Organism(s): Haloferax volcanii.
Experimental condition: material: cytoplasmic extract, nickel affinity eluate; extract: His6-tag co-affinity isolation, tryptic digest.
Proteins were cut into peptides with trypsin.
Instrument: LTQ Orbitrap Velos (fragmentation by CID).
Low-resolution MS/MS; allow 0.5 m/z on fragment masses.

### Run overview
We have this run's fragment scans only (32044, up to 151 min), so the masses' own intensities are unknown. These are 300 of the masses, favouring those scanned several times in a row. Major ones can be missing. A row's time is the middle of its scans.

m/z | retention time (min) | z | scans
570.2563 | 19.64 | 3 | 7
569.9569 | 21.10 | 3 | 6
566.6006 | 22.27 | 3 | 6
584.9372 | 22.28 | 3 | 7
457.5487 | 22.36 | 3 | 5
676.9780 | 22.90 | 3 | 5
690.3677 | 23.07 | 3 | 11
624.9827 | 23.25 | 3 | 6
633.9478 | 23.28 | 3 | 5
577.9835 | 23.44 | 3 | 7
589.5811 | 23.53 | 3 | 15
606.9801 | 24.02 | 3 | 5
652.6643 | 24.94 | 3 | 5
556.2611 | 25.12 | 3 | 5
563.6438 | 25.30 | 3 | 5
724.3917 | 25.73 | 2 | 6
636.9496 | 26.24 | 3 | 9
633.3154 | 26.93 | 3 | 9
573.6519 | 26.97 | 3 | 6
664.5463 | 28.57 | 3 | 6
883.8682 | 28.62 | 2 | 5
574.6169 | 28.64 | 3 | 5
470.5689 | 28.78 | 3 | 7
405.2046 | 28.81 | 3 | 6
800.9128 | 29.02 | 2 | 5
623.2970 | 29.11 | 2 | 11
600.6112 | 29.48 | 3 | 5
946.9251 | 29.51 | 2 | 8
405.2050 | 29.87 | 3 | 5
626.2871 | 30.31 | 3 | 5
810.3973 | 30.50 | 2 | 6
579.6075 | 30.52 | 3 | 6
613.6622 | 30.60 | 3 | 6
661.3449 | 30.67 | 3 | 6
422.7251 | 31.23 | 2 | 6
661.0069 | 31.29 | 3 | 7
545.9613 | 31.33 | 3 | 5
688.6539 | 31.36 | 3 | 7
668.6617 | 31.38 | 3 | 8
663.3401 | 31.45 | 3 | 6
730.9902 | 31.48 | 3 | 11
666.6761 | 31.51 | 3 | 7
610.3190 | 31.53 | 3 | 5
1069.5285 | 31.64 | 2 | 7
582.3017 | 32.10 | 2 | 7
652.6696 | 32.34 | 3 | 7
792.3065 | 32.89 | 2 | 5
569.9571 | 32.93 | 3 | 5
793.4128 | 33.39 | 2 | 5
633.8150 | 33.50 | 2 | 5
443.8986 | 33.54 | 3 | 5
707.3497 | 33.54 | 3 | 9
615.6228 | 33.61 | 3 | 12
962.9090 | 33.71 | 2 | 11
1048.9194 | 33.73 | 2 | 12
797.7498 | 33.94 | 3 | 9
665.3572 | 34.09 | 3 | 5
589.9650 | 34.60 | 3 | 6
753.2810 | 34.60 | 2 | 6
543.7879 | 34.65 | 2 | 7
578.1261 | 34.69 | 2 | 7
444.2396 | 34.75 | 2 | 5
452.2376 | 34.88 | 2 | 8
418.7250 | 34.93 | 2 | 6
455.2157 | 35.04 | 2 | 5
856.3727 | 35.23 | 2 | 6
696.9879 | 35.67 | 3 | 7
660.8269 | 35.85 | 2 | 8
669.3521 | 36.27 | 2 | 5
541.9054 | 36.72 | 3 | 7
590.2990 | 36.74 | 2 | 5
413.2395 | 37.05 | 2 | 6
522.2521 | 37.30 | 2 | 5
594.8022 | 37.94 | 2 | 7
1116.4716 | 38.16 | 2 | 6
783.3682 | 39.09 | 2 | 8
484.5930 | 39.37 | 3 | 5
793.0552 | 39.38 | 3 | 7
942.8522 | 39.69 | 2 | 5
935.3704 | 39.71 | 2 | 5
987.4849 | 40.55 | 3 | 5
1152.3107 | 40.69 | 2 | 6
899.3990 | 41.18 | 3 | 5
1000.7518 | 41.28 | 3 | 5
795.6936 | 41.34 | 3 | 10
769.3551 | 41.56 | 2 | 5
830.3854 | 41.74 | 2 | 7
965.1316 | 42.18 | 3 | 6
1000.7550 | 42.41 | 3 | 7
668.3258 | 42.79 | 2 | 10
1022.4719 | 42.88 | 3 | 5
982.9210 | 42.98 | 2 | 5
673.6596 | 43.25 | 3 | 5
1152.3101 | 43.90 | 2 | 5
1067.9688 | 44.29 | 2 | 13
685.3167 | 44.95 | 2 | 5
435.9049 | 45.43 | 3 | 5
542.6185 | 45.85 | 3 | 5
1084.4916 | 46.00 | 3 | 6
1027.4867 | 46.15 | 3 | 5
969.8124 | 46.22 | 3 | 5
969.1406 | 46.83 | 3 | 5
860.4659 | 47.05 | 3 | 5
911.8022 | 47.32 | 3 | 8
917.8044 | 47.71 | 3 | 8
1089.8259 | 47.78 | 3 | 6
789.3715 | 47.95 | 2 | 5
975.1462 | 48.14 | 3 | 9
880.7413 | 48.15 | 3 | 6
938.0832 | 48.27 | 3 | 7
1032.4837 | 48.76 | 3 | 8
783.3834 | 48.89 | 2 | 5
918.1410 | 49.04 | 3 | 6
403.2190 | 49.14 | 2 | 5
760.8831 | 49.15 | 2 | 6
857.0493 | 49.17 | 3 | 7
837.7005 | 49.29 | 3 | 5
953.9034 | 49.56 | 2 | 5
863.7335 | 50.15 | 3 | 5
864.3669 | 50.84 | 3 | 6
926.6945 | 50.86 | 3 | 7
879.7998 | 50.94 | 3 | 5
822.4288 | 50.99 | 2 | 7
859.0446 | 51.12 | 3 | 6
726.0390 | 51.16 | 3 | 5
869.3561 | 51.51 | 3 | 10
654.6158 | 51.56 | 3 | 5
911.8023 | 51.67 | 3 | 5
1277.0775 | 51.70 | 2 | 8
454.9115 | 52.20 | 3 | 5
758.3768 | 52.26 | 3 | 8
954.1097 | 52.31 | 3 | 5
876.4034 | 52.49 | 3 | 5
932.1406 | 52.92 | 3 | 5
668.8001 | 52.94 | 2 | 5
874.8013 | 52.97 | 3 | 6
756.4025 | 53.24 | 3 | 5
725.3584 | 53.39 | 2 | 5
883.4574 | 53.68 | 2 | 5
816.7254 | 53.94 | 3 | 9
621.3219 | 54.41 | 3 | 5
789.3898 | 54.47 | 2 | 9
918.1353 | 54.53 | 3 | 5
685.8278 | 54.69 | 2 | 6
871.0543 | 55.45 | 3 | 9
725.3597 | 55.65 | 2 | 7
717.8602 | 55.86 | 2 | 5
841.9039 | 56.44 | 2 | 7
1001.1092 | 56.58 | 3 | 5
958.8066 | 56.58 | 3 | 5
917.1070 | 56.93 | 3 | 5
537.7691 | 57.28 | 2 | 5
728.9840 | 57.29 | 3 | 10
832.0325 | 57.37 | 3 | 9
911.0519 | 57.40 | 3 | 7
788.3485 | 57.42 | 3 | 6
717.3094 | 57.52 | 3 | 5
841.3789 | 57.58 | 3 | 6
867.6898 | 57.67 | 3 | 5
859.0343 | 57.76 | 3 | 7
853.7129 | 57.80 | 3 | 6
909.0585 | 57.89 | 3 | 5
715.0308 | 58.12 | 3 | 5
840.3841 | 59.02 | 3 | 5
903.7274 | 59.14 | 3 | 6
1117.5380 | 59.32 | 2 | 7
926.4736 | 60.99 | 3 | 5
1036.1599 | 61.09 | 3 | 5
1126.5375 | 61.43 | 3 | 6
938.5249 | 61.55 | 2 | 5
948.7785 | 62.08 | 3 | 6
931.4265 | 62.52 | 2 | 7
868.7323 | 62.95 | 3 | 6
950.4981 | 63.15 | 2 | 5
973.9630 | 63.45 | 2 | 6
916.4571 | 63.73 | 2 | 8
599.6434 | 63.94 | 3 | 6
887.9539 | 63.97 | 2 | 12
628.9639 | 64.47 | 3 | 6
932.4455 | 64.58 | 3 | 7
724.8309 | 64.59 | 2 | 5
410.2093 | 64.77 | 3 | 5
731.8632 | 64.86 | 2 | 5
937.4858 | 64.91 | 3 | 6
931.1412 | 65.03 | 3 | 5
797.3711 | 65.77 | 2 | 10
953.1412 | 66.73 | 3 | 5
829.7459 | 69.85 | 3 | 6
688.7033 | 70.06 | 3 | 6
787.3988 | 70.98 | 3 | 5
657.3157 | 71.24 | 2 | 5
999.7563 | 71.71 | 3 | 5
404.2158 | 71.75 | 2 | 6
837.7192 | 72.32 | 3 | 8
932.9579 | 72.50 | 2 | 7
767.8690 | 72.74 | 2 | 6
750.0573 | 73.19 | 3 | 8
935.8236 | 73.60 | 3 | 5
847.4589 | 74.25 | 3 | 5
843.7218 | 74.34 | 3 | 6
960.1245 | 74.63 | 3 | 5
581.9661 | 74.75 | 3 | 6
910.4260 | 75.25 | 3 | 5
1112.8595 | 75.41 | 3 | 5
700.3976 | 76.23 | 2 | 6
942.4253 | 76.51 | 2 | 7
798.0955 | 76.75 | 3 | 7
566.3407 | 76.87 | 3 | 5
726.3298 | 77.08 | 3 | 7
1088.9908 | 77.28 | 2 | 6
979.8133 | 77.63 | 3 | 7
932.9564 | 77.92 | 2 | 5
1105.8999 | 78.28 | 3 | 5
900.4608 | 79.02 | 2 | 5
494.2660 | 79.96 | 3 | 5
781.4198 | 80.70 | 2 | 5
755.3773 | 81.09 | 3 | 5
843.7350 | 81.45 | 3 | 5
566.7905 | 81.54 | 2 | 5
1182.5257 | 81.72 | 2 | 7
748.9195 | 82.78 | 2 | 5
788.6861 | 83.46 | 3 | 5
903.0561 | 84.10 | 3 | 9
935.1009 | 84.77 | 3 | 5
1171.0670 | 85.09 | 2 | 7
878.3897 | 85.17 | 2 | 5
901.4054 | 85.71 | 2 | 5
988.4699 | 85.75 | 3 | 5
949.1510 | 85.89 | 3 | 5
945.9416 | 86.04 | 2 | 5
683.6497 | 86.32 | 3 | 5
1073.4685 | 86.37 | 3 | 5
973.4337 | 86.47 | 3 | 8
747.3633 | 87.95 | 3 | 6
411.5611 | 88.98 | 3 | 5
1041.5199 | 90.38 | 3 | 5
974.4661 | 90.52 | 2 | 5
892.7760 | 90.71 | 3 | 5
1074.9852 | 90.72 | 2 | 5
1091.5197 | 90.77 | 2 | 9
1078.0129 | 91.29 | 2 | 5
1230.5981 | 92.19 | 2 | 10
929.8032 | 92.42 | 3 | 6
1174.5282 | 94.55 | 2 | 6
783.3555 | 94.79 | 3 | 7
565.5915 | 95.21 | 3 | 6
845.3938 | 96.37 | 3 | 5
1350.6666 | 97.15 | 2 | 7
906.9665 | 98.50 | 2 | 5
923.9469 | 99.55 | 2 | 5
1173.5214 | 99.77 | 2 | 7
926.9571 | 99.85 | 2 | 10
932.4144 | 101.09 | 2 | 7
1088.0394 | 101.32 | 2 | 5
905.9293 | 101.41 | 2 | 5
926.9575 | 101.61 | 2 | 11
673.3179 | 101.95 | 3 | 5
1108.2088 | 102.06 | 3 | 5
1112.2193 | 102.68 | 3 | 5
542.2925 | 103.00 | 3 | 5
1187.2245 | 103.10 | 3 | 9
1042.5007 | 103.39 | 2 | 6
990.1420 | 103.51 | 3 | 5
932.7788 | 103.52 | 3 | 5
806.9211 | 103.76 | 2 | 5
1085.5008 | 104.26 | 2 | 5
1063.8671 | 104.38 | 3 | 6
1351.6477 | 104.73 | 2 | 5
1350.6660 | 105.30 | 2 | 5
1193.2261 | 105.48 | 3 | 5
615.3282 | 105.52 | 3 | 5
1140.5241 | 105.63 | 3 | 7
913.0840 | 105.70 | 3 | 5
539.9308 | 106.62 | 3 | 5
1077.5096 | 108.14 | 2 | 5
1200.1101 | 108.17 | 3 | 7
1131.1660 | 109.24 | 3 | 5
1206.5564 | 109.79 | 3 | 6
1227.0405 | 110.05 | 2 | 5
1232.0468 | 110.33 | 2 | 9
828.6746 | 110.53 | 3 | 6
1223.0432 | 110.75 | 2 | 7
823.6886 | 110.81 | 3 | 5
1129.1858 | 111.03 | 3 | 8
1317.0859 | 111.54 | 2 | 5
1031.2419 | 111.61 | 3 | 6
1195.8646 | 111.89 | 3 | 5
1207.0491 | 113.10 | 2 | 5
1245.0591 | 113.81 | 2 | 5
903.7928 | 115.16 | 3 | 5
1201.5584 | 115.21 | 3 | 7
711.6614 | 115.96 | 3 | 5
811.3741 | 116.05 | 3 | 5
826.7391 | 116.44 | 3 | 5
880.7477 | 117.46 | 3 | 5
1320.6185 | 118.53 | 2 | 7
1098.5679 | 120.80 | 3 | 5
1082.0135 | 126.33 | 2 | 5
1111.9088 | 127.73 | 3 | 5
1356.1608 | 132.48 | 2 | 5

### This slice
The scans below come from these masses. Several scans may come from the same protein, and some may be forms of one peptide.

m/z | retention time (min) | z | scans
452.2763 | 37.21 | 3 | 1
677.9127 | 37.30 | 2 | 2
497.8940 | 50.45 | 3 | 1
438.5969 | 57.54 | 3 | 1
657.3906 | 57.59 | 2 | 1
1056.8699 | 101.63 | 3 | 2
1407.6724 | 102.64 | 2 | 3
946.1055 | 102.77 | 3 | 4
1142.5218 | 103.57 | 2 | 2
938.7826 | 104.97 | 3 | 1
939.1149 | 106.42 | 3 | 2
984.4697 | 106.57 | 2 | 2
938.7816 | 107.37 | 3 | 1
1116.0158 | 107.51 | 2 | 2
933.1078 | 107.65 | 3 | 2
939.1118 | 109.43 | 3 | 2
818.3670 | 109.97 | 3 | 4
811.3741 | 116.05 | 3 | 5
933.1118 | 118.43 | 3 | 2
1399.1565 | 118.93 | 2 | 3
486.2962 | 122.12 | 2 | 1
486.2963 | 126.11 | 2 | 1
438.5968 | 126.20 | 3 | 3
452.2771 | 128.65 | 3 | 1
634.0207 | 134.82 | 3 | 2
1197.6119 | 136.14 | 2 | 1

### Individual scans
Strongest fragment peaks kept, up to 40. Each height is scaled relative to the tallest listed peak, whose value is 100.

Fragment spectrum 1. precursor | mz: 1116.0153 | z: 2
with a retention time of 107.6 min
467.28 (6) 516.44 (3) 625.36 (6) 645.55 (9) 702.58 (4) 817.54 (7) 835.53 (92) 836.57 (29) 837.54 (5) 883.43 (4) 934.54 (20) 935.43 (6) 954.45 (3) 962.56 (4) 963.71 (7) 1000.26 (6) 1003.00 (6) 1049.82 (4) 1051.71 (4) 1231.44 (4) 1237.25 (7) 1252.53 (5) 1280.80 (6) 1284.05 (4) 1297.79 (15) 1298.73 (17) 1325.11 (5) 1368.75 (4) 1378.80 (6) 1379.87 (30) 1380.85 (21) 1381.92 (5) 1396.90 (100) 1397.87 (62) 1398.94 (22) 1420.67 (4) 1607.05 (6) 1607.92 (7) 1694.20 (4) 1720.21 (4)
Best candidate: QVRFNSDDATYVPISAFEGD
Estimated confidence: good
Explained peaks: 467.28 [y4]; 625.36 [y6]; 645.55 [b5]; 817.54 [y8-H2O]; 835.53 [y8]; 836.57 [y8 isotope]; 934.54 [y9]; 935.43 [y9 isotope]; 962.56 [b8]; 1049.82 [b19²⁺]; 1280.80 [b11-NH3]; 1297.79 [b11]; 1368.75 [a12]; 1378.80 [b12-H2O]; 1379.87 [b12-NH3]; 1380.85 [b12-NH3 isotope]; 1396.90 [b12]; 1397.87 [b12 isotope]; 1607.05 [b14]; 1607.92 [b14 isotope]; 1694.20 [b15]

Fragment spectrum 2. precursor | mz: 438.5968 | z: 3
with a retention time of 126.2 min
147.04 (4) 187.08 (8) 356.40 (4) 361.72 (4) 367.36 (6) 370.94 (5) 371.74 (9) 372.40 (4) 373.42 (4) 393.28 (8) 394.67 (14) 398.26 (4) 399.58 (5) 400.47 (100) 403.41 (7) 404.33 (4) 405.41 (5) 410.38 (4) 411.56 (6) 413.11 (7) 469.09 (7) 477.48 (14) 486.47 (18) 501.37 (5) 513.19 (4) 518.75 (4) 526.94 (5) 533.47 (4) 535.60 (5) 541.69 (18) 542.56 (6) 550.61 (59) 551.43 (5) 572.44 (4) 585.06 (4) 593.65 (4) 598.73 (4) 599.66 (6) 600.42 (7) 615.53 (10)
Best candidate: DVKEQVNKLLK
Estimated confidence: firm
Explained peaks: 187.08 [a2 or y3²⁺]; 373.42 [y3]; 394.67 [y10-H2O³⁺ or y10-NH3³⁺]; 400.47 [y10³⁺]; 477.48 [y8-H2O²⁺]; 486.47 [y8²⁺]; 501.37 [y4]; 541.69 [y9-H2O²⁺]; 550.61 [y9²⁺]; 600.42 [b5]; 615.53 [y5]

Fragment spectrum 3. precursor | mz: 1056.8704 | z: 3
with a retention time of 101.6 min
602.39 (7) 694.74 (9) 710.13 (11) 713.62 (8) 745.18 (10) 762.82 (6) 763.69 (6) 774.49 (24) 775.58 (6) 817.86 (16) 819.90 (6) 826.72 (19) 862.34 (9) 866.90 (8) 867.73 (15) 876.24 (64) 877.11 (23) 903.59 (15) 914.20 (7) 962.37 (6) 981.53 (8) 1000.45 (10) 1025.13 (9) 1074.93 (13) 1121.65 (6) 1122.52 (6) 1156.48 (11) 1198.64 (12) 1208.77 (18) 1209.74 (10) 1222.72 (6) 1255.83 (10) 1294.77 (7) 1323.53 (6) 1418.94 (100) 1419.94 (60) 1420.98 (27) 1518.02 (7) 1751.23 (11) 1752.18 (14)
Best candidate: LLKQVRFNSDDATYVPISAFEGDNIAER
Estimated confidence: good
Explained peaks: 602.39 [y5]; 694.74 [b12²⁺]; 710.13 [y13²⁺]; 745.18 [b13²⁺]; 774.49 [y7]; 775.58 [y7 isotope]; 817.86 [b14-H2O²⁺]; 826.72 [b14²⁺]; 867.73 [b7-H2O or b15-NH3²⁺]; 876.24 [b15²⁺]; 903.59 [y8]; 981.53 [b17²⁺]; 1121.65 [y10]; 1208.77 [y11]; 1209.74 [y11 isotope]; 1418.94 [y13]; 1419.94 [y13 isotope]; 1518.02 [y14]; 1751.23 [b15]; 1752.18 [b15 isotope]

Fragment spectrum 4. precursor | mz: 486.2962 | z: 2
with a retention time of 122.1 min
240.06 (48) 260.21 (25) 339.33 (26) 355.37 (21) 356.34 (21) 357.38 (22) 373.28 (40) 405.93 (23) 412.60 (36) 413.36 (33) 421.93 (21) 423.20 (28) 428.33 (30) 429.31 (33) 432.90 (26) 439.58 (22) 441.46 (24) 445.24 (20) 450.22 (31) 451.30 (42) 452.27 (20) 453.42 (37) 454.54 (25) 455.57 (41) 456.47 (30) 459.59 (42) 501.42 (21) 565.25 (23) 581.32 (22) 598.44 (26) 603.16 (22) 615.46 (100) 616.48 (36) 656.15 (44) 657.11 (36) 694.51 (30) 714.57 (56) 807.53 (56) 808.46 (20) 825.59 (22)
Compared with scan 2, this peptide measures about 342.19 Da lighter. Shared peaks include that scan's y3, y4 and y5.
Best candidate: EQVNKLLK
Estimated confidence: firm
Explained peaks: 240.06 [b2-H2O]; 260.21 [y2]; 339.33 [b3-H2O]; 355.37 [y3-H2O]; 356.34 [y3-NH3]; 357.38 [b3]; 373.28 [y3]; 421.93 [y7²⁺]; 501.42 [y4]; 581.32 [b5-H2O]; 598.44 [y5-NH3]; 615.46 [y5]; 616.48 [y5 isotope]; 694.51 [b6-H2O]; 714.57 [y6]; 807.53 [b7-H2O]; 825.59 [b7]

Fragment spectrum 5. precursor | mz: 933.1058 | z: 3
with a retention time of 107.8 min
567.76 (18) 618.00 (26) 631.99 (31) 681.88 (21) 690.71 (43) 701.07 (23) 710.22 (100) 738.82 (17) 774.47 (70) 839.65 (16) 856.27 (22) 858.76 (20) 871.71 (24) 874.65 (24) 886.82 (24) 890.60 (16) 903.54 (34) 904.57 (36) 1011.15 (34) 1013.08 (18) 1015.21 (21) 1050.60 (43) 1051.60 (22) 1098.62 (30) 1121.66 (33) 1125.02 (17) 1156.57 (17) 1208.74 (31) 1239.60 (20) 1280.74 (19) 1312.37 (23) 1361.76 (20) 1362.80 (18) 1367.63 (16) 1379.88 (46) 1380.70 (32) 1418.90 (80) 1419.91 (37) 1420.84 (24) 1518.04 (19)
Compared with scan 3, this peptide measures about 371.29 Da lighter. Shared peaks include scan 3's y7, y8, y10, y11, y13 and y13²⁺. Moved by the same mass, divided by the ion's charge: that scan's b15 to 1379.88 (b12 here), b15²⁺ to 690.71 (b12²⁺ here).
Best candidate: [Gln->pyro-Glu]-QVRFNSDDATYVPISAFEGDNIAER
Estimated confidence: good
Explained peaks: 690.71 [b12²⁺]; 701.07 [y13-H2O²⁺]; 710.22 [y13²⁺]; 738.82 [b13²⁺]; 774.47 [y7]; 874.65 [b16²⁺]; 903.54 [y8]; 1050.60 [y9]; 1051.60 [y9 isotope]; 1098.62 [b20²⁺]; 1121.66 [y10]; 1208.74 [y11]; 1280.74 [b11]; 1312.37 [b24²⁺]; 1361.76 [b12-H2O]; 1362.80 [b12-H2O isotope]; 1379.88 [b12]; 1380.70 [b12 isotope]; 1418.90 [y13]; 1419.91 [y13 isotope]

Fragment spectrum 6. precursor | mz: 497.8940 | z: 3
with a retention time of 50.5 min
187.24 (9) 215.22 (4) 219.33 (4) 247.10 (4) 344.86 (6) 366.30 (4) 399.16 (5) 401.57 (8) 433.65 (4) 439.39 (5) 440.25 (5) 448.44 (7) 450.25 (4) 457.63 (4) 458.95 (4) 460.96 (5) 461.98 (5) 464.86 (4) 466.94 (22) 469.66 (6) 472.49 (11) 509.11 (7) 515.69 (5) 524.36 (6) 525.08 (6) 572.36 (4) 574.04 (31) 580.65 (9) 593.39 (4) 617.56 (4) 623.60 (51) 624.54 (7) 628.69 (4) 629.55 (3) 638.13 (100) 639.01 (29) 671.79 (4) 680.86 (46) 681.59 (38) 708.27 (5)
Best candidate: MDVVDYSEDKYK
Estimated confidence: firm
Explained peaks: 247.10 [b2]; 466.94 [y7²⁺]; 524.36 [y8²⁺]; 574.04 [y9²⁺]; 623.60 [y10²⁺]; 680.86 [y11²⁺]

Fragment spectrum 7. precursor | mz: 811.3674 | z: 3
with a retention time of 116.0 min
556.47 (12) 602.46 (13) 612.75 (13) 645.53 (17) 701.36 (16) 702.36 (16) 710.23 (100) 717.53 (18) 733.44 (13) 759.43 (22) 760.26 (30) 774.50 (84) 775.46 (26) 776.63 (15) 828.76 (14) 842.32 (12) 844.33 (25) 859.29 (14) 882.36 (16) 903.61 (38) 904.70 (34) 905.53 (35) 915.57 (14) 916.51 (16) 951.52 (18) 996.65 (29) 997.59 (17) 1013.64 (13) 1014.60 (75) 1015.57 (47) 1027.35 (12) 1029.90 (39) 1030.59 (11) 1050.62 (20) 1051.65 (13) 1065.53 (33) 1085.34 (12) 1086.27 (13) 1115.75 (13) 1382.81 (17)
Against scan 3, the neutral mass is about 736.51 Da lighter. Recurring here: that scan's y5, y7, y8 and y13²⁺. Shifted by that mass: that scan's b15 to 1014.60 (b9 here).
Best candidate: FN[Deamidated]SDDATYVPISAFEGDNIAER
Estimated confidence: good
Explained peaks: 602.46 [y5]; 710.23 [y13²⁺]; 717.53 [y6]; 759.43 [y14²⁺]; 774.50 [y7]; 775.46 [y7 isotope]; 903.61 [y8]; 915.57 [b8]; 996.65 [b9-H2O]; 997.59 [b9-H2O isotope]; 1014.60 [b9]; 1015.57 [b9 isotope]; 1029.90 [b19²⁺]; 1050.62 [y9]; 1051.65 [y9 isotope]; 1382.81 [b13]

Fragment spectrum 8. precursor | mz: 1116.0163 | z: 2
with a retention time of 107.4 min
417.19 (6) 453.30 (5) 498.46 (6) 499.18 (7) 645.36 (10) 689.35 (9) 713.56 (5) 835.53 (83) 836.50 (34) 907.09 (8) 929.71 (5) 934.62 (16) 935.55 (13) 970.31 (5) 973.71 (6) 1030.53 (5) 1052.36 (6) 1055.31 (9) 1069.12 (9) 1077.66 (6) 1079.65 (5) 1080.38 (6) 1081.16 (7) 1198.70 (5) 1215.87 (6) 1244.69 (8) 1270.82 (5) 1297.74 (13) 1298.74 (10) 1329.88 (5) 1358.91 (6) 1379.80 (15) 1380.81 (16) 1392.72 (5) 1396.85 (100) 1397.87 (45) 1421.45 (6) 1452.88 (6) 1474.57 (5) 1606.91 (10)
The same precursor as scan 1 and at about the same time. Shared peaks include that scan's b5, b11, b12, b14, y8 and y9.
Best candidate: QVRFNSDDATYVPISAFEGD
Estimated confidence: good
Explained peaks: 645.36 [b5]; 835.53 [y8]; 836.50 [y8 isotope]; 934.62 [y9]; 1052.36 [y19²⁺]; 1079.65 [y10-H2O]; 1198.70 [y11]; 1297.74 [b11]; 1298.74 [b11 isotope]; 1379.80 [b12-NH3]; 1380.81 [b12-NH3 isotope]; 1396.85 [b12]; 1397.87 [b12 isotope]; 1606.91 [b14]

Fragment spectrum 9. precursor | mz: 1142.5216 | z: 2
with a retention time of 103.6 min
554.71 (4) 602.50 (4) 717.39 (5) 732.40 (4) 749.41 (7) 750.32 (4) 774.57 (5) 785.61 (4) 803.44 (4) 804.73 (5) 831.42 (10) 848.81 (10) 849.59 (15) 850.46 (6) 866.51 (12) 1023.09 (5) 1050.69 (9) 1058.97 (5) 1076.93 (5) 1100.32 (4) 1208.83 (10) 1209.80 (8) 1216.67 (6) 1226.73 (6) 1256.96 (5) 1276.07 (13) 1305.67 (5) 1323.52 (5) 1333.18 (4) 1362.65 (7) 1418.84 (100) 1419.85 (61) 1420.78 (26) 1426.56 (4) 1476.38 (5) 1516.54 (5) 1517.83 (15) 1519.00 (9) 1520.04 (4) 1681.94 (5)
Relative to scan 3, this peptide measures about 884.56 Da lighter. Recurring here: that scan's y5, y7, y11, y13 and y14. Shifted by that mass: that scan's b15 to 866.51 (b8 here).
Best candidate: NSDDATYVPISAFEGDNIAER
Estimated confidence: good
Explained peaks: 602.50 [y5]; 717.39 [y6]; 749.41 [b7-H2O]; 774.57 [y7]; 849.59 [b8-NH3]; 850.46 [b8-NH3 isotope]; 866.51 [b8]; 1050.69 [y9]; 1208.83 [y11]; 1209.80 [y11 isotope]; 1216.67 [b12-H2O]; 1418.84 [y13]; 1419.85 [y13 isotope]; 1517.83 [y14]; 1519.00 [y14 isotope]

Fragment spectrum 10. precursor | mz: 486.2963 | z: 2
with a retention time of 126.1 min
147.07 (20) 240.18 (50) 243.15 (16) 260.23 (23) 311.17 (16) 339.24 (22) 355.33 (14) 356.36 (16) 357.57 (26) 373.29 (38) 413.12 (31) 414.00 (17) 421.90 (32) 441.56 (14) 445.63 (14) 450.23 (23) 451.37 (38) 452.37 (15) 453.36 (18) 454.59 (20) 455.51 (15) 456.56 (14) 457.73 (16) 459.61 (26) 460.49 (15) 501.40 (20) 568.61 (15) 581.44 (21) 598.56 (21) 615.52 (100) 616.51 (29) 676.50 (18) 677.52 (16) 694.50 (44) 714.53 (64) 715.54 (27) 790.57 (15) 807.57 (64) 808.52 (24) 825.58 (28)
The same precursor as scan 4, but 4 min later. Recurring here: scan 4's y2, y3, y4, y5, y6 and y7²⁺.
Best candidate: EQVNKLLK
Estimated confidence: firm
Explained peaks: 147.07 [y1]; 240.18 [b2-H2O]; 260.23 [y2]; 339.24 [b3-H2O]; 355.33 [y3-H2O]; 373.29 [y3]; 421.90 [y7²⁺]; 501.40 [y4]; 615.52 [y5]; 616.51 [y5 isotope]; 694.50 [b6-H2O]; 714.53 [y6]; 715.54 [y6 isotope]; 807.57 [b7-H2O]; 825.58 [b7 or y7-NH3]

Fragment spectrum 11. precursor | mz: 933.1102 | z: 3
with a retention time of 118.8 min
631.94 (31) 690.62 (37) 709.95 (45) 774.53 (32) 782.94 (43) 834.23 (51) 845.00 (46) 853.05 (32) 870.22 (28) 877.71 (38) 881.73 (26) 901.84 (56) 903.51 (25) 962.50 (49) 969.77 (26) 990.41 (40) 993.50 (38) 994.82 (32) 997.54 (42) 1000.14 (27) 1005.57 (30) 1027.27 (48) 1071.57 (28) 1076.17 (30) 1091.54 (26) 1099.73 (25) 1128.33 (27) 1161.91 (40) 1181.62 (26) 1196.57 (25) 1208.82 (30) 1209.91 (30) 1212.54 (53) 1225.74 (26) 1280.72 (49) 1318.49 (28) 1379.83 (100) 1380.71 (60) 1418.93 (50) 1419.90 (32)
The same precursor as scan 5, but 11 min later. The peaks in common include that scan's b11, b12, b12²⁺, y7, y8, y11, y13 and y13²⁺.
Best candidate: [Gln->pyro-Glu]-QVRFNSDDATYVPISAFEGDNIAER
Estimated confidence: good
Explained peaks: 690.62 [b12²⁺]; 709.95 [y13²⁺]; 774.53 [y7]; 903.51 [y8]; 1099.73 [b10-H2O]; 1208.82 [y11]; 1212.54 [b22²⁺]; 1280.72 [b11]; 1379.83 [b12]; 1380.71 [b12 isotope]; 1418.93 [y13]; 1419.90 [y13 isotope]

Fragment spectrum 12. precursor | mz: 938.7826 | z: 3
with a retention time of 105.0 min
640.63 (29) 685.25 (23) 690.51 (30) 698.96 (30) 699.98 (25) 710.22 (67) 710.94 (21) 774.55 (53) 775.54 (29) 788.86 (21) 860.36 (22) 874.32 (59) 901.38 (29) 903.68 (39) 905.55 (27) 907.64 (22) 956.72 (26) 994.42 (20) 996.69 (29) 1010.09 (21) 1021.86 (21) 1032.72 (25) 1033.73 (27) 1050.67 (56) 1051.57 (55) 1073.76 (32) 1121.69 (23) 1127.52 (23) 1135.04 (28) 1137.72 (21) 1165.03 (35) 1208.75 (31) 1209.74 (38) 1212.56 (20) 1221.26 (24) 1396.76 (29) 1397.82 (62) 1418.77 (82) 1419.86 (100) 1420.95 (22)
Against scan 11, the neutral mass is about 17.02 Da heavier. The peaks in common include that scan's y7, y8, y11, y13 and y13²⁺. Moved by the same mass, divided by the ion's charge: scan 11's b12 to 1396.76, b12²⁺ to 698.96.
Best candidate: QVRFNSDDATYVPISAFEGDNIAER
Estimated confidence: good
Explained peaks: 698.96 [b12²⁺]; 710.22 [y13²⁺]; 774.55 [y7]; 775.54 [y7 isotope]; 874.32 [b16-H2O²⁺]; 903.68 [y8]; 956.72 [b17²⁺]; 1032.72 [y9-H2O]; 1050.67 [y9]; 1121.69 [y10]; 1208.75 [y11]; 1396.76 [b12]; 1418.77 [y13]

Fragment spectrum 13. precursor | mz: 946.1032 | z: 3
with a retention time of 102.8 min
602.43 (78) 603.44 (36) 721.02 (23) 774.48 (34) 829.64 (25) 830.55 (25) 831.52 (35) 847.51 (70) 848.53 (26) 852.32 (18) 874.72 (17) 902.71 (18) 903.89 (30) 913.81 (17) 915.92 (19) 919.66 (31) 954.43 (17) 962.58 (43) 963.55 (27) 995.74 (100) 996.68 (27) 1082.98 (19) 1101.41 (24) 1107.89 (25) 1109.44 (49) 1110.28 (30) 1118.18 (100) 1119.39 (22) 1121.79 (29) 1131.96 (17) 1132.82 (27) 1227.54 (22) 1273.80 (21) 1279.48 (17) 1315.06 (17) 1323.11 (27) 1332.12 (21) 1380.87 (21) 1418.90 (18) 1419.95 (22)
Best candidate: not identified

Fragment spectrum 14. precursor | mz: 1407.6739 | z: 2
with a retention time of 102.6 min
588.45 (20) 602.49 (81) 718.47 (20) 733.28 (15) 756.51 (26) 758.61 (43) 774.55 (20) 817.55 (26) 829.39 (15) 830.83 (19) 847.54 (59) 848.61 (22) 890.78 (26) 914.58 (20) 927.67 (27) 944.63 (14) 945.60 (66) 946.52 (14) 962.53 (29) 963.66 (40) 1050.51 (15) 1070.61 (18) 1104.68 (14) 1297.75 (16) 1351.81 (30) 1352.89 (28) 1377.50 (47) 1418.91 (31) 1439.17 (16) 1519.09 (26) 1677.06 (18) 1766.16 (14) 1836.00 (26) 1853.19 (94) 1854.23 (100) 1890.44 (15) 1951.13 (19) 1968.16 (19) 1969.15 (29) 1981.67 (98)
The same neutral mass as scan 12, at another charge, but 2 min earlier. Shared peaks include that scan's y7, y9 and y13.
Best candidate: QVRFNSDDATYVPISAFEGDNIAER
Estimated confidence: good
Explained peaks: 602.49 [y5]; 756.51 [y7-H2O]; 774.55 [y7]; 829.39 [b7-H2O]; 847.54 [b7]; 848.61 [b7 isotope]; 944.63 [b8-H2O]; 945.60 [b8-NH3]; 946.52 [b8-NH3 isotope]; 962.53 [b8]; 1050.51 [y9]; 1104.68 [y10-NH3]; 1297.75 [b11]; 1418.91 [y13]; 1836.00 [y17-NH3]; 1853.19 [y17]; 1854.23 [y17 isotope]; 1951.13 [y18-NH3]; 1968.16 [y18]

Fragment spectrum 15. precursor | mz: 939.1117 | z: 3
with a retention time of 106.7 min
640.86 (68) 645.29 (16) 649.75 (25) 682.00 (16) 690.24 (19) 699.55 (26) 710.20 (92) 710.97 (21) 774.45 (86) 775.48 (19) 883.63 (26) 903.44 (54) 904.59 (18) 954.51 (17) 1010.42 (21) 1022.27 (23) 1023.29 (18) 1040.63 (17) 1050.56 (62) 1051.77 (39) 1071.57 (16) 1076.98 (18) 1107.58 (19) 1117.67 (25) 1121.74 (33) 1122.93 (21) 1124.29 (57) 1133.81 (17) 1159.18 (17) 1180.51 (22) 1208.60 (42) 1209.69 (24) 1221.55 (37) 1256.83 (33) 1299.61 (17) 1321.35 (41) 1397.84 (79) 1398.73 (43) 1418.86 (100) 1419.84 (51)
Best candidate: QVRFN[Deamidated]SDDATYVPISAFEGDNIAER
Estimated confidence: tentative
Competing matches: Q[Deamidated]VRFNSDDATYVPISAFEGDNIAER (speculative)
Explained peaks under the best match: 649.75 [b11²⁺]; 699.55 [b12²⁺]; 710.20 [y13²⁺]; 774.45 [y7]; 775.48 [y7 isotope]; 883.63 [b16²⁺]; 903.44 [y8]; 904.59 [y8 isotope]; 1050.56 [y9]; 1107.58 [b20²⁺ or a10]; 1117.67 [b10-H2O]; 1121.74 [y10]; 1122.93 [y10 isotope]; 1208.60 [y11]; 1209.69 [y11 isotope]; 1221.55 [b22²⁺]; 1256.83 [b23²⁺]; 1321.35 [b24²⁺]; 1397.84 [b12]; 1398.73 [b12 isotope]; 1418.86 [y13]; 1419.84 [y13 isotope]

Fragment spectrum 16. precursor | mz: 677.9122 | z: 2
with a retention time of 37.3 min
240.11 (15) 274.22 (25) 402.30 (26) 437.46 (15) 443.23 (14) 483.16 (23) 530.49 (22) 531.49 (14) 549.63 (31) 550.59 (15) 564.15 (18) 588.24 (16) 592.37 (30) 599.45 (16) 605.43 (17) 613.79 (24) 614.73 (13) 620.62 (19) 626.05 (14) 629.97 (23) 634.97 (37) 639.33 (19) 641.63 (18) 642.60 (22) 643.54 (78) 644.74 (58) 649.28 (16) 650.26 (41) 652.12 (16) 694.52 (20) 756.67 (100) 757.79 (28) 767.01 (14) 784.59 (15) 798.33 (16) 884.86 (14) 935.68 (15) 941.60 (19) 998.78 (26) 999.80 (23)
Relative to scan 10, the neutral mass is about 383.23 Da heavier. Moved by the same mass, divided by the ion's charge: scan 10's y1 to 530.49 (y4 here), y2 to 643.54 (y5 here), y3 to 756.67 (y6 here), y5 to 998.78 (y8 here), y7²⁺ to 613.79 (y10²⁺ here).
Best candidate: EQVNKLLKQVR
Estimated confidence: firm
Explained peaks: 240.11 [b2-H2O]; 274.22 [y2]; 402.30 [y3]; 443.23 [a4 or y7²⁺]; 530.49 [y4]; 549.63 [y9²⁺]; 599.45 [b5]; 613.79 [y10²⁺]; 643.54 [y5]; 694.52 [b6-H2O]; 756.67 [y6]; 757.79 [y6 isotope]; 935.68 [b8-H2O]; 998.78 [y8]

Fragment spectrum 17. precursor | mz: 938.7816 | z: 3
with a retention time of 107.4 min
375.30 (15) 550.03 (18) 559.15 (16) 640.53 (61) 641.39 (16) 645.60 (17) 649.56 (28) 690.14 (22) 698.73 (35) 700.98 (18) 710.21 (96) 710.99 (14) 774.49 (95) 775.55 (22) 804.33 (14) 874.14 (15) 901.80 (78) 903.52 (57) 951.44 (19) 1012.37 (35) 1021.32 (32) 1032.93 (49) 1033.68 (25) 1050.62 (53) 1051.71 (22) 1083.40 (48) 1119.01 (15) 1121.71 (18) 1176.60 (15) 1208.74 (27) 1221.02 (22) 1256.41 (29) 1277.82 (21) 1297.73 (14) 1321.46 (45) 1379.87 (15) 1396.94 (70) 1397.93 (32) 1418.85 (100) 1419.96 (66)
Same precursor as scan 12, but 2 min later. The peaks in common include scan 12's b12²⁺, y7, y8, y9, y10, y11, y13 and y13²⁺.
Best candidate: QVRFNSDDATYVPISAFEGDNIAER
Estimated confidence: firm
Explained peaks: 375.30 [y3]; 645.60 [b5]; 649.56 [b11²⁺]; 690.14 [b12-H2O²⁺]; 698.73 [b12²⁺]; 700.98 [y13-H2O²⁺]; 710.21 [y13²⁺]; 774.49 [y7]; 775.55 [y7 isotope]; 804.33 [b14²⁺]; 874.14 [b16-H2O²⁺]; 903.52 [y8]; 1021.32 [b18²⁺]; 1050.62 [y9]; 1051.71 [y9 isotope]; 1121.71 [y10]; 1208.74 [y11]; 1221.02 [b22²⁺]; 1256.41 [b23²⁺]; 1297.73 [b11]; 1418.85 [y13]; 1419.96 [y13 isotope]

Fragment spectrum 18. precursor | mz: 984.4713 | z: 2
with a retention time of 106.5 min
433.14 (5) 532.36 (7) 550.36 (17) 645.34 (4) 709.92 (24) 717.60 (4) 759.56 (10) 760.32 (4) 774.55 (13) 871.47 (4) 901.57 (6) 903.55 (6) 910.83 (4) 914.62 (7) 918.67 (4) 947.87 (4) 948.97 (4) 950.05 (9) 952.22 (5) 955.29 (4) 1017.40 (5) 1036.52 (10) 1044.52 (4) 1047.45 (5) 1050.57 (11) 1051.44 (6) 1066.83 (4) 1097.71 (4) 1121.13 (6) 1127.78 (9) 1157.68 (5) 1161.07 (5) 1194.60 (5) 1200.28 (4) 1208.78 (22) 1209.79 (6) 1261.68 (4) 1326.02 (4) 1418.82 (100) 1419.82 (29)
Compared with scan 9, this peptide measures about 316.10 Da lighter. Recurring here: scan 9's y6, y7, y9, y11 and y13. Shifted by that mass: that scan's b8 to 550.36 (b5 here).
Best candidate: DATYVPISAFEGDNIAER
Estimated confidence: good
Explained peaks: 433.14 [b4-H2O]; 532.36 [b5-H2O]; 550.36 [b5]; 709.92 [y13²⁺]; 717.60 [y6]; 759.56 [y14²⁺]; 774.55 [y7]; 901.57 [b9-NH3]; 903.55 [y8]; 1050.57 [y9]; 1051.44 [y9 isotope]; 1194.60 [b11]; 1208.78 [y11]; 1209.79 [y11 isotope]; 1418.82 [y13]; 1419.82 [y13 isotope]

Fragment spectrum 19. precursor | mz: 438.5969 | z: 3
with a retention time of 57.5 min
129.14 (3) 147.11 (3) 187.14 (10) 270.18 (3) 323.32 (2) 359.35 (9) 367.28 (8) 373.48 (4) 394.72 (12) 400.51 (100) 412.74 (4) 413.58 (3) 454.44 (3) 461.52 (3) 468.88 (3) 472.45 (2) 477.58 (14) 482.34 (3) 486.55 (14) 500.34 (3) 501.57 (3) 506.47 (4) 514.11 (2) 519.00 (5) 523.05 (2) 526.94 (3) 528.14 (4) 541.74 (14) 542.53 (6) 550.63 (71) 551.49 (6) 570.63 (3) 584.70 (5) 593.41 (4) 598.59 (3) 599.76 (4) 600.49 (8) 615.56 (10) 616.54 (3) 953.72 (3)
Same precursor as scan 2, but 69 min earlier. The peaks in common include that scan's b5, y3, y4, y5, y8²⁺, y9²⁺ and y10³⁺.
Best candidate: DVKEQVNKLLK
Estimated confidence: firm
Explained peaks: 187.14 [a2 or y3²⁺]; 373.48 [y3]; 400.51 [y10³⁺]; 454.44 [b4-H2O]; 472.45 [b4]; 477.58 [y8-H2O²⁺]; 486.55 [y8²⁺]; 501.57 [y4]; 528.14 [b9²⁺]; 541.74 [y9-H2O²⁺]; 550.63 [y9²⁺]; 584.70 [b10²⁺]; 598.59 [y5-NH3]; 600.49 [b5]; 615.56 [y5]; 616.54 [y5 isotope]; 953.72 [y8-H2O]

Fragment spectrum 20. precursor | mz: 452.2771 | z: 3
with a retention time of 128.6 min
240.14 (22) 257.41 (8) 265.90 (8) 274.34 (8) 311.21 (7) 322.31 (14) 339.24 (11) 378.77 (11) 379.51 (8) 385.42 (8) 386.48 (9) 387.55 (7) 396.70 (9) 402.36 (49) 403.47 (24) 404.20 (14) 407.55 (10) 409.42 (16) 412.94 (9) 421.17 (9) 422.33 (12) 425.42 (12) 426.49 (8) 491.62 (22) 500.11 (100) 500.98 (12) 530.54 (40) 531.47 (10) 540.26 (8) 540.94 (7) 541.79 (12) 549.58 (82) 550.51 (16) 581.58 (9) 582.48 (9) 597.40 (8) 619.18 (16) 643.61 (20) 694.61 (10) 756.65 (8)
Same neutral mass as scan 16, at another charge, but 91 min later. Recurring here: that scan's y2, y3, y4, y5, y6 and y9²⁺.
Best candidate: EQVNKLLKQVR
Estimated confidence: firm
Explained peaks: 240.14 [b2-H2O]; 257.41 [y2-NH3]; 265.90 [y4²⁺]; 274.34 [y2]; 322.31 [y5²⁺]; 339.24 [b3-H2O]; 378.77 [y6²⁺]; 402.36 [y3]; 500.11 [y8²⁺]; 530.54 [y4]; 531.47 [y4 isotope]; 541.79 [b9²⁺]; 549.58 [y9²⁺]; 643.61 [y5]; 756.65 [y6]

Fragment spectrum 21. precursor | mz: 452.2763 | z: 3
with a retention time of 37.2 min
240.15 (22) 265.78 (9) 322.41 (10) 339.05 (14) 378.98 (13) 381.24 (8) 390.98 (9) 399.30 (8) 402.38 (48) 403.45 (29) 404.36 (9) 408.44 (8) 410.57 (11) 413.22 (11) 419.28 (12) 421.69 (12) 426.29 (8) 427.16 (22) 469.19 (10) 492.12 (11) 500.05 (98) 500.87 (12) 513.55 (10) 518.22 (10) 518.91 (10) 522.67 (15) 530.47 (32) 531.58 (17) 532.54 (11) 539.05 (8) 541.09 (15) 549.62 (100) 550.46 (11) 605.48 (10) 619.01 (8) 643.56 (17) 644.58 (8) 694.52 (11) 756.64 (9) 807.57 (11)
Same precursor as scan 20, but 91 min earlier. The peaks in common include that scan's y4, y4²⁺, y5, y5²⁺, y6, y6²⁺, y8²⁺ and y9²⁺.
Best candidate: EQVNKLLKQVR
Estimated confidence: firm
Explained peaks: 240.15 [b2-H2O]; 265.78 [y4²⁺]; 322.41 [y5²⁺]; 378.98 [y6²⁺]; 402.38 [y3]; 413.22 [b7²⁺]; 500.05 [y8²⁺]; 530.47 [y4]; 549.62 [y9²⁺]; 643.56 [y5]; 644.58 [y5 isotope]; 694.52 [b6-H2O]; 756.64 [y6]

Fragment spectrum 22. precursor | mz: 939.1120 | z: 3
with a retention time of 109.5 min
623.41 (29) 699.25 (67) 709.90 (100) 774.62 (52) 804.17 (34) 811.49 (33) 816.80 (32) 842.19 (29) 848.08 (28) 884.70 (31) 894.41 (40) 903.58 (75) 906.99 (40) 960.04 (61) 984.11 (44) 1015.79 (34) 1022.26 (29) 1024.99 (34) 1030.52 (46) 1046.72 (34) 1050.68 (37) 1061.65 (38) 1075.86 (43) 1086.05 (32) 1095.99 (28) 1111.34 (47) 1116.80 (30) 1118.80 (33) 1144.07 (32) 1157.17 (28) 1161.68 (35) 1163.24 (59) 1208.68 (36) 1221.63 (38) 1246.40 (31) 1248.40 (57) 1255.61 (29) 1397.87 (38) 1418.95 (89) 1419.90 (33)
Best candidate: QVRFN[Deamidated]SDDATYVPISAFEGDNIAER
Estimated confidence: speculative
Competing matches: Q[Deamidated]VRFNSDDATYVPISAFEGDNIAER (speculative); QVRFNSDDATYVPISAFEGDNIAER as its M+1 isotope (speculative)
Explained peaks under the best match: 709.90 [y13²⁺]; 774.62 [y7]; 848.08 [b15²⁺]; 903.58 [y8]; 1050.68 [y9]; 1208.68 [y11]; 1397.87 [b12]; 1418.95 [y13]; 1419.90 [y13 isotope]

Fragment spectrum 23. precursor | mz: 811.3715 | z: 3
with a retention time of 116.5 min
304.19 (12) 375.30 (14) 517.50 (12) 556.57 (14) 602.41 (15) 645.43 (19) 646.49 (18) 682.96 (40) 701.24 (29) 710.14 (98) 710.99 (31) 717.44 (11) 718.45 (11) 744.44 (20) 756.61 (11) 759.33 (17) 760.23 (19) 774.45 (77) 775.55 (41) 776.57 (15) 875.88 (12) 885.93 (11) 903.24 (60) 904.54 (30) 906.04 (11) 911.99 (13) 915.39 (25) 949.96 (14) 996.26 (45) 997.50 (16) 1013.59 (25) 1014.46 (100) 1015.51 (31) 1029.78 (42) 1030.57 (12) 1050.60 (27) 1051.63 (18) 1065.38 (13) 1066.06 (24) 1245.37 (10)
Same precursor as scan 7 and at about the same time. Shared peaks include scan 7's b9, b19²⁺, y5, y6, y7, y9, y13²⁺ and y14²⁺.
Best candidate: FN[Deamidated]SDDATYVPISAFEGDNIAER
Estimated confidence: fair
Explained peaks: 304.19 [y2]; 375.30 [y3]; 602.41 [y5]; 682.96 [b13-H2O²⁺]; 710.14 [y13²⁺]; 717.44 [y6]; 756.61 [b14-H2O²⁺]; 759.33 [y14²⁺]; 774.45 [y7]; 775.55 [y7 isotope]; 915.39 [b8]; 1014.46 [b9]; 1015.51 [b9 isotope]; 1029.78 [b19²⁺]; 1050.60 [y9]; 1051.63 [y9 isotope]; 1065.38 [b20²⁺]

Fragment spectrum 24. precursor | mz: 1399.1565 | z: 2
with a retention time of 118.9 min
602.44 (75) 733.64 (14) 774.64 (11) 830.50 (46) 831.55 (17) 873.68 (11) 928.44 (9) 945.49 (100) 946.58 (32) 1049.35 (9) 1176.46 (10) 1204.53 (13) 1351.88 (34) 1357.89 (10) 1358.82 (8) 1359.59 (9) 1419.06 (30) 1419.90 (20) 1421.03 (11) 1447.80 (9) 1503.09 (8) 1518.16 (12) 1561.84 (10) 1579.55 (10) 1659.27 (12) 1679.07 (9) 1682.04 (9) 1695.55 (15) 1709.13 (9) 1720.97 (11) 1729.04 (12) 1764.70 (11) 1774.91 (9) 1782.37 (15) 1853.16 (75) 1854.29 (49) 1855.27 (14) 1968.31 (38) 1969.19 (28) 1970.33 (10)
Relative to scan 14, the neutral mass is about 17.03 Da lighter. Shared peaks include scan 14's y5, y7, y13, y17 and y18. Moved by the same mass: that scan's b7 to 830.50, b8 to 945.49.
Best candidate: [Gln->pyro-Glu]-QVRFNSDDATYVPISAFEGDNIAER
Estimated confidence: good
Explained peaks: 602.44 [y5]; 774.64 [y7]; 830.50 [b7]; 831.55 [b7 isotope]; 928.44 [b8-NH3]; 945.49 [b8]; 946.58 [b8 isotope]; 1419.06 [y13]; 1419.90 [y13 isotope]; 1518.16 [y14]; 1853.16 [y17]; 1854.29 [y17 isotope]; 1968.31 [y18]; 1969.19 [y18 isotope]

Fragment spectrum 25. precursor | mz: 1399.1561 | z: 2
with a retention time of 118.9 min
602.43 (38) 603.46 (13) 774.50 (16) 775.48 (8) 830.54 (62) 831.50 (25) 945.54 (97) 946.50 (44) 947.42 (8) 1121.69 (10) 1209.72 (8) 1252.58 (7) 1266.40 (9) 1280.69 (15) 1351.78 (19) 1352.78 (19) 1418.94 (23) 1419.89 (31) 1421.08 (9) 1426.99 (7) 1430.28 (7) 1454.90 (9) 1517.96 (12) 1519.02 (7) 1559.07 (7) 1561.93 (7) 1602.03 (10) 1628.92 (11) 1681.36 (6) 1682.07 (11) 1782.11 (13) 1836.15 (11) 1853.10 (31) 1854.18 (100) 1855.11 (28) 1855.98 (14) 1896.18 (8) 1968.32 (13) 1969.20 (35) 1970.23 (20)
The same precursor as scan 24 and at about the same time. Recurring here: that scan's b7, b8, y5, y7, y13, y14 and y17.
Best candidate: [Gln->pyro-Glu]-QVRFNSDDATYVPISAFEGDNIAER
Estimated confidence: good
Explained peaks: 602.43 [y5]; 603.46 [y5 isotope]; 774.50 [y7]; 775.48 [y7 isotope]; 830.54 [b7]; 831.50 [b7 isotope]; 945.54 [b8]; 946.50 [b8 isotope]; 1121.69 [y10]; 1252.58 [a11]; 1280.69 [b11]; 1351.78 [a12]; 1418.94 [y13]; 1517.96 [y14]; 1519.02 [y14 isotope]; 1561.93 [a14]; 1782.11 [y16]; 1853.10 [y17]

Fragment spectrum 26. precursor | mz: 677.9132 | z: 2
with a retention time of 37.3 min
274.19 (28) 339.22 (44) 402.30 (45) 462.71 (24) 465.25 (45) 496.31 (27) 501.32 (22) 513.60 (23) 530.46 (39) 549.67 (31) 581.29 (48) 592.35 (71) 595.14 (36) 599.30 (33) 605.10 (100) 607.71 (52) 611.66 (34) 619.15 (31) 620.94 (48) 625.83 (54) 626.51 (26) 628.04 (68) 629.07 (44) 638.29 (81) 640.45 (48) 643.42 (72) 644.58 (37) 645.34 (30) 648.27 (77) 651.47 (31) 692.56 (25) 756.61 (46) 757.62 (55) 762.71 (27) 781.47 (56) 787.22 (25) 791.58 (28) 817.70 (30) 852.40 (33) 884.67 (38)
Same precursor as scan 16 and at about the same time. The peaks in common include scan 16's b5, y2, y3, y4, y5, y6 and y9²⁺.
Best candidate: EQVNKLLKQVR
Estimated confidence: firm
Explained peaks: 274.19 [y2]; 339.22 [b3-H2O]; 402.30 [y3]; 530.46 [y4]; 549.67 [y9²⁺]; 599.30 [b5]; 626.51 [y5-NH3]; 643.42 [y5]; 644.58 [y5 isotope]; 756.61 [y6]; 884.67 [y7]

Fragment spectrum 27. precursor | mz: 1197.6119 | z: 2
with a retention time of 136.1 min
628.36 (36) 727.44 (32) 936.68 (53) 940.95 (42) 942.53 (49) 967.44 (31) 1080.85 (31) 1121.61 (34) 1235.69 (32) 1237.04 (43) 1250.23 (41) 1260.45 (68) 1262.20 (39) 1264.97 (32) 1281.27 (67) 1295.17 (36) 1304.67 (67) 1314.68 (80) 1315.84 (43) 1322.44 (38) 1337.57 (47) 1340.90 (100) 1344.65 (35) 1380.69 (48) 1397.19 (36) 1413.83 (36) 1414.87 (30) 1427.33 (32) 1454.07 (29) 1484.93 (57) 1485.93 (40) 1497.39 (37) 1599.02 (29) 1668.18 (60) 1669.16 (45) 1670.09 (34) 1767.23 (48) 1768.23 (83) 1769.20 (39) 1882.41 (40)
Best candidate: TLGIGELIIAVNKMDVVDYSED
Estimated confidence: tentative
Explained peaks: 628.36 [y5]; 727.44 [y6]; 1080.85 [b11]; 1314.68 [y11]; 1315.84 [y11 isotope]; 1413.83 [y12]; 1414.87 [y12 isotope]; 1454.07 [b14]; 1484.93 [y13]; 1485.93 [y13 isotope]; 1668.18 [b16]; 1669.16 [b16 isotope]; 1767.23 [b17]

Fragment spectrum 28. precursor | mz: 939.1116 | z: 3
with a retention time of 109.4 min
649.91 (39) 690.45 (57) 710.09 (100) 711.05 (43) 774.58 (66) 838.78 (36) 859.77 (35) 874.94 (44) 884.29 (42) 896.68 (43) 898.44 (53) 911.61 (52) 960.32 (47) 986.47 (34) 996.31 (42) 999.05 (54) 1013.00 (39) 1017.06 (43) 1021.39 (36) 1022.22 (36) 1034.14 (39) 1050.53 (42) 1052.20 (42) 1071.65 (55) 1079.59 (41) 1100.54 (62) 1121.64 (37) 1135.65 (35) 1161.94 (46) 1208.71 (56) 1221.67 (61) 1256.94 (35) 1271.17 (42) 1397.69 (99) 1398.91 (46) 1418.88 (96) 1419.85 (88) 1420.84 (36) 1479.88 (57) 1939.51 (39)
Best candidate: Q[Deamidated]VRFNSDDATYVPISAFEGDNIAER
Estimated confidence: tentative
Competing matches: QVRFN[Deamidated]SDDATYVPISAFEGDNIAER (speculative)
Explained peaks under the best match: 649.91 [b11²⁺]; 710.09 [y13²⁺]; 774.58 [y7]; 1050.53 [y9]; 1121.64 [y10]; 1135.65 [b10]; 1208.71 [y11]; 1256.94 [b23²⁺]; 1397.69 [b12]; 1418.88 [y13]; 1419.85 [y13 isotope]

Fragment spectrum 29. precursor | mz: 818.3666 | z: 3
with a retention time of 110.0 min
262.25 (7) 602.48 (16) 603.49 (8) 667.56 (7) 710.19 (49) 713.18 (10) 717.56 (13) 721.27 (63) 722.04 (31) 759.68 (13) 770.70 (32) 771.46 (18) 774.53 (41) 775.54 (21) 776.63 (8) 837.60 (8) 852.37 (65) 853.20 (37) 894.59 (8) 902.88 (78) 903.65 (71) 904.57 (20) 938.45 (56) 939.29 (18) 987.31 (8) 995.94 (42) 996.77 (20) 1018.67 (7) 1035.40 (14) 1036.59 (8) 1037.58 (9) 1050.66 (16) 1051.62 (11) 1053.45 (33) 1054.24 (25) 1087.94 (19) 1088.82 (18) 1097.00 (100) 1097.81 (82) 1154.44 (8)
Best candidate: unknown

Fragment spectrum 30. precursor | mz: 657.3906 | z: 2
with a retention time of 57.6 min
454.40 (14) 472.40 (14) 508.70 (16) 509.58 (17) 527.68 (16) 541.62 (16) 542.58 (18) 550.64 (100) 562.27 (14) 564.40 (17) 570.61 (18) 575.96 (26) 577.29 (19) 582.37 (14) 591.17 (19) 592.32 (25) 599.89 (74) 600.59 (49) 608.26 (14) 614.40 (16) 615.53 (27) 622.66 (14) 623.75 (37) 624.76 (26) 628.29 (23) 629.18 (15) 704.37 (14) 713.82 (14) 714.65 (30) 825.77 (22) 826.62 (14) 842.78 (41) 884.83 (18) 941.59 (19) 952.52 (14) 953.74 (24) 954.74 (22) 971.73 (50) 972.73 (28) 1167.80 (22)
Same neutral mass as scan 19, in a different charge state and at about the same time. Recurring here: that scan's b4, y5 and y9²⁺.
Best candidate: DVKEQVNKLLK
Estimated confidence: firm
Explained peaks: 454.40 [b4-H2O]; 472.40 [b4]; 550.64 [y9²⁺]; 582.37 [b5-H2O]; 599.89 [y10²⁺]; 615.53 [y5]; 714.65 [y6]; 842.78 [y7]; 941.59 [b8]; 953.74 [y8-H2O]; 971.73 [y8]; 972.73 [y8 isotope]; 1167.80 [b10]

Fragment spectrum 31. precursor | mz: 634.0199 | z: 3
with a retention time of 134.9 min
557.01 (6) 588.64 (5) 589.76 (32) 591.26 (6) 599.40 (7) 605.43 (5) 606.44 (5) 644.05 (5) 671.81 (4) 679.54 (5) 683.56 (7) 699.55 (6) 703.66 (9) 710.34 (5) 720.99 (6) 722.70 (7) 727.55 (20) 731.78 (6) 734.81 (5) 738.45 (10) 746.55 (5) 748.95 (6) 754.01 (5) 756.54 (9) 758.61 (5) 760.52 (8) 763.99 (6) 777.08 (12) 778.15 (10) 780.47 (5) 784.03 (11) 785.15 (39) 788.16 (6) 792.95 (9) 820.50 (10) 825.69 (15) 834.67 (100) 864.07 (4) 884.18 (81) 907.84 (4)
Best candidate: none found

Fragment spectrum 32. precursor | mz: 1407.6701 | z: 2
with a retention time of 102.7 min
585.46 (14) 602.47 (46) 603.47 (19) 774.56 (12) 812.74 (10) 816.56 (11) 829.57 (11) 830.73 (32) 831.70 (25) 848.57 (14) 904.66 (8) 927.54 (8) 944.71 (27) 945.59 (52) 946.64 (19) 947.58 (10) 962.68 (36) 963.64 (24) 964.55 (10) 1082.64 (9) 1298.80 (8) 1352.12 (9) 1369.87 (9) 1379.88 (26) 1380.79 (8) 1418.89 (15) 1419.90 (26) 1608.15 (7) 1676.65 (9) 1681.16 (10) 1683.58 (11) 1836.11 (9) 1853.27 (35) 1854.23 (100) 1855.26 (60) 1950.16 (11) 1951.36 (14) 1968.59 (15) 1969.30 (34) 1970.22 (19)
The same precursor as scan 14 and at about the same time. Recurring here: scan 14's b8, y5, y7, y13 and y17.
Best candidate: QVRFNSDDATYVPISAFEGDNIAER
Estimated confidence: tentative
Explained peaks: 585.46 [y5-NH3]; 602.47 [y5]; 603.47 [y5 isotope]; 774.56 [y7]; 829.57 [b7-H2O]; 944.71 [b8-H2O]; 945.59 [b8-NH3]; 946.64 [b8-NH3 isotope]; 962.68 [b8]; 963.64 [b8 isotope]; 1379.88 [b12-NH3]; 1380.79 [b12-NH3 isotope]; 1418.89 [y13]; 1681.16 [y15]; 1836.11 [y17-NH3]; 1853.27 [y17]; 1950.16 [y18-H2O]

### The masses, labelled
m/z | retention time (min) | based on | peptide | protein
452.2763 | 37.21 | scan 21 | EQVNKLLKQVR | tuf
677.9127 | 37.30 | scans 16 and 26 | EQVNKLLKQVR | tuf
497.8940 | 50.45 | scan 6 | MDVVDYSEDKYK | tuf
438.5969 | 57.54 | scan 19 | DVKEQVNKLLK | tuf
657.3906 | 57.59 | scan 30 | DVKEQVNKLLK | tuf
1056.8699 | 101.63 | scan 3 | LLKQVRFNSDDATYVPISAFEGDNIAER | tuf
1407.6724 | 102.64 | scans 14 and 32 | QVRFNSDDATYVPISAFEGDNIAER | tuf
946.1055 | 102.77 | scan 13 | unknown | -
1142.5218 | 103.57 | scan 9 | NSDDATYVPISAFEGDNIAER | tuf
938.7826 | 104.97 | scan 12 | QVRFNSDDATYVPISAFEGDNIAER | tuf
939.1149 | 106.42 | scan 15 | QVRFN[Deamidated]SDDATYVPISAFEGDNIAER (only a guess) | tuf, if the peptide is right
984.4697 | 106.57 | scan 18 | DATYVPISAFEGDNIAER | tuf
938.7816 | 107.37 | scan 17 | QVRFNSDDATYVPISAFEGDNIAER | tuf
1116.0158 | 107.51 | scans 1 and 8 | QVRFNSDDATYVPISAFEGD | tuf
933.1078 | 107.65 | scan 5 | [Gln->pyro-Glu]-QVRFNSDDATYVPISAFEGDNIAER | tuf
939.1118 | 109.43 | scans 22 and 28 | Q[Deamidated]VRFNSDDATYVPISAFEGDNIAER (site uncertain) | tuf
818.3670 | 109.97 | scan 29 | unknown | -
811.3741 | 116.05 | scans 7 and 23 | FN[Deamidated]SDDATYVPISAFEGDNIAER | tuf
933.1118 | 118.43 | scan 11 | [Gln->pyro-Glu]-QVRFNSDDATYVPISAFEGDNIAER | tuf
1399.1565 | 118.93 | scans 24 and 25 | [Gln->pyro-Glu]-QVRFNSDDATYVPISAFEGDNIAER | tuf
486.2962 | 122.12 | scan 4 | EQVNKLLK | tuf
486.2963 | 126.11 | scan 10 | EQVNKLLK | tuf
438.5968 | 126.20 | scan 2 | DVKEQVNKLLK | tuf
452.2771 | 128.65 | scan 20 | EQVNKLLKQVR | tuf
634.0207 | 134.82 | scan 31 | unknown | -
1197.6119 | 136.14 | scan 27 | TLGIGELIIAVNKMDVVDYSED (only a guess) | tuf, if the peptide is right

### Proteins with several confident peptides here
- Scans 1, 2, 3, 4, 5, 6, 7, 8, 9, 10, 11, 12, 14, 16, 17, 18, 19, 20, 21, 24, 25, 26, 28 and 30: 10 peptides of Elongation factor 1-alpha (tuf, A0A6C0USX6). These scans cover residues 147-194 of its 421 residues. Scans 15, 22, 23, 27 and 32 may belong here too.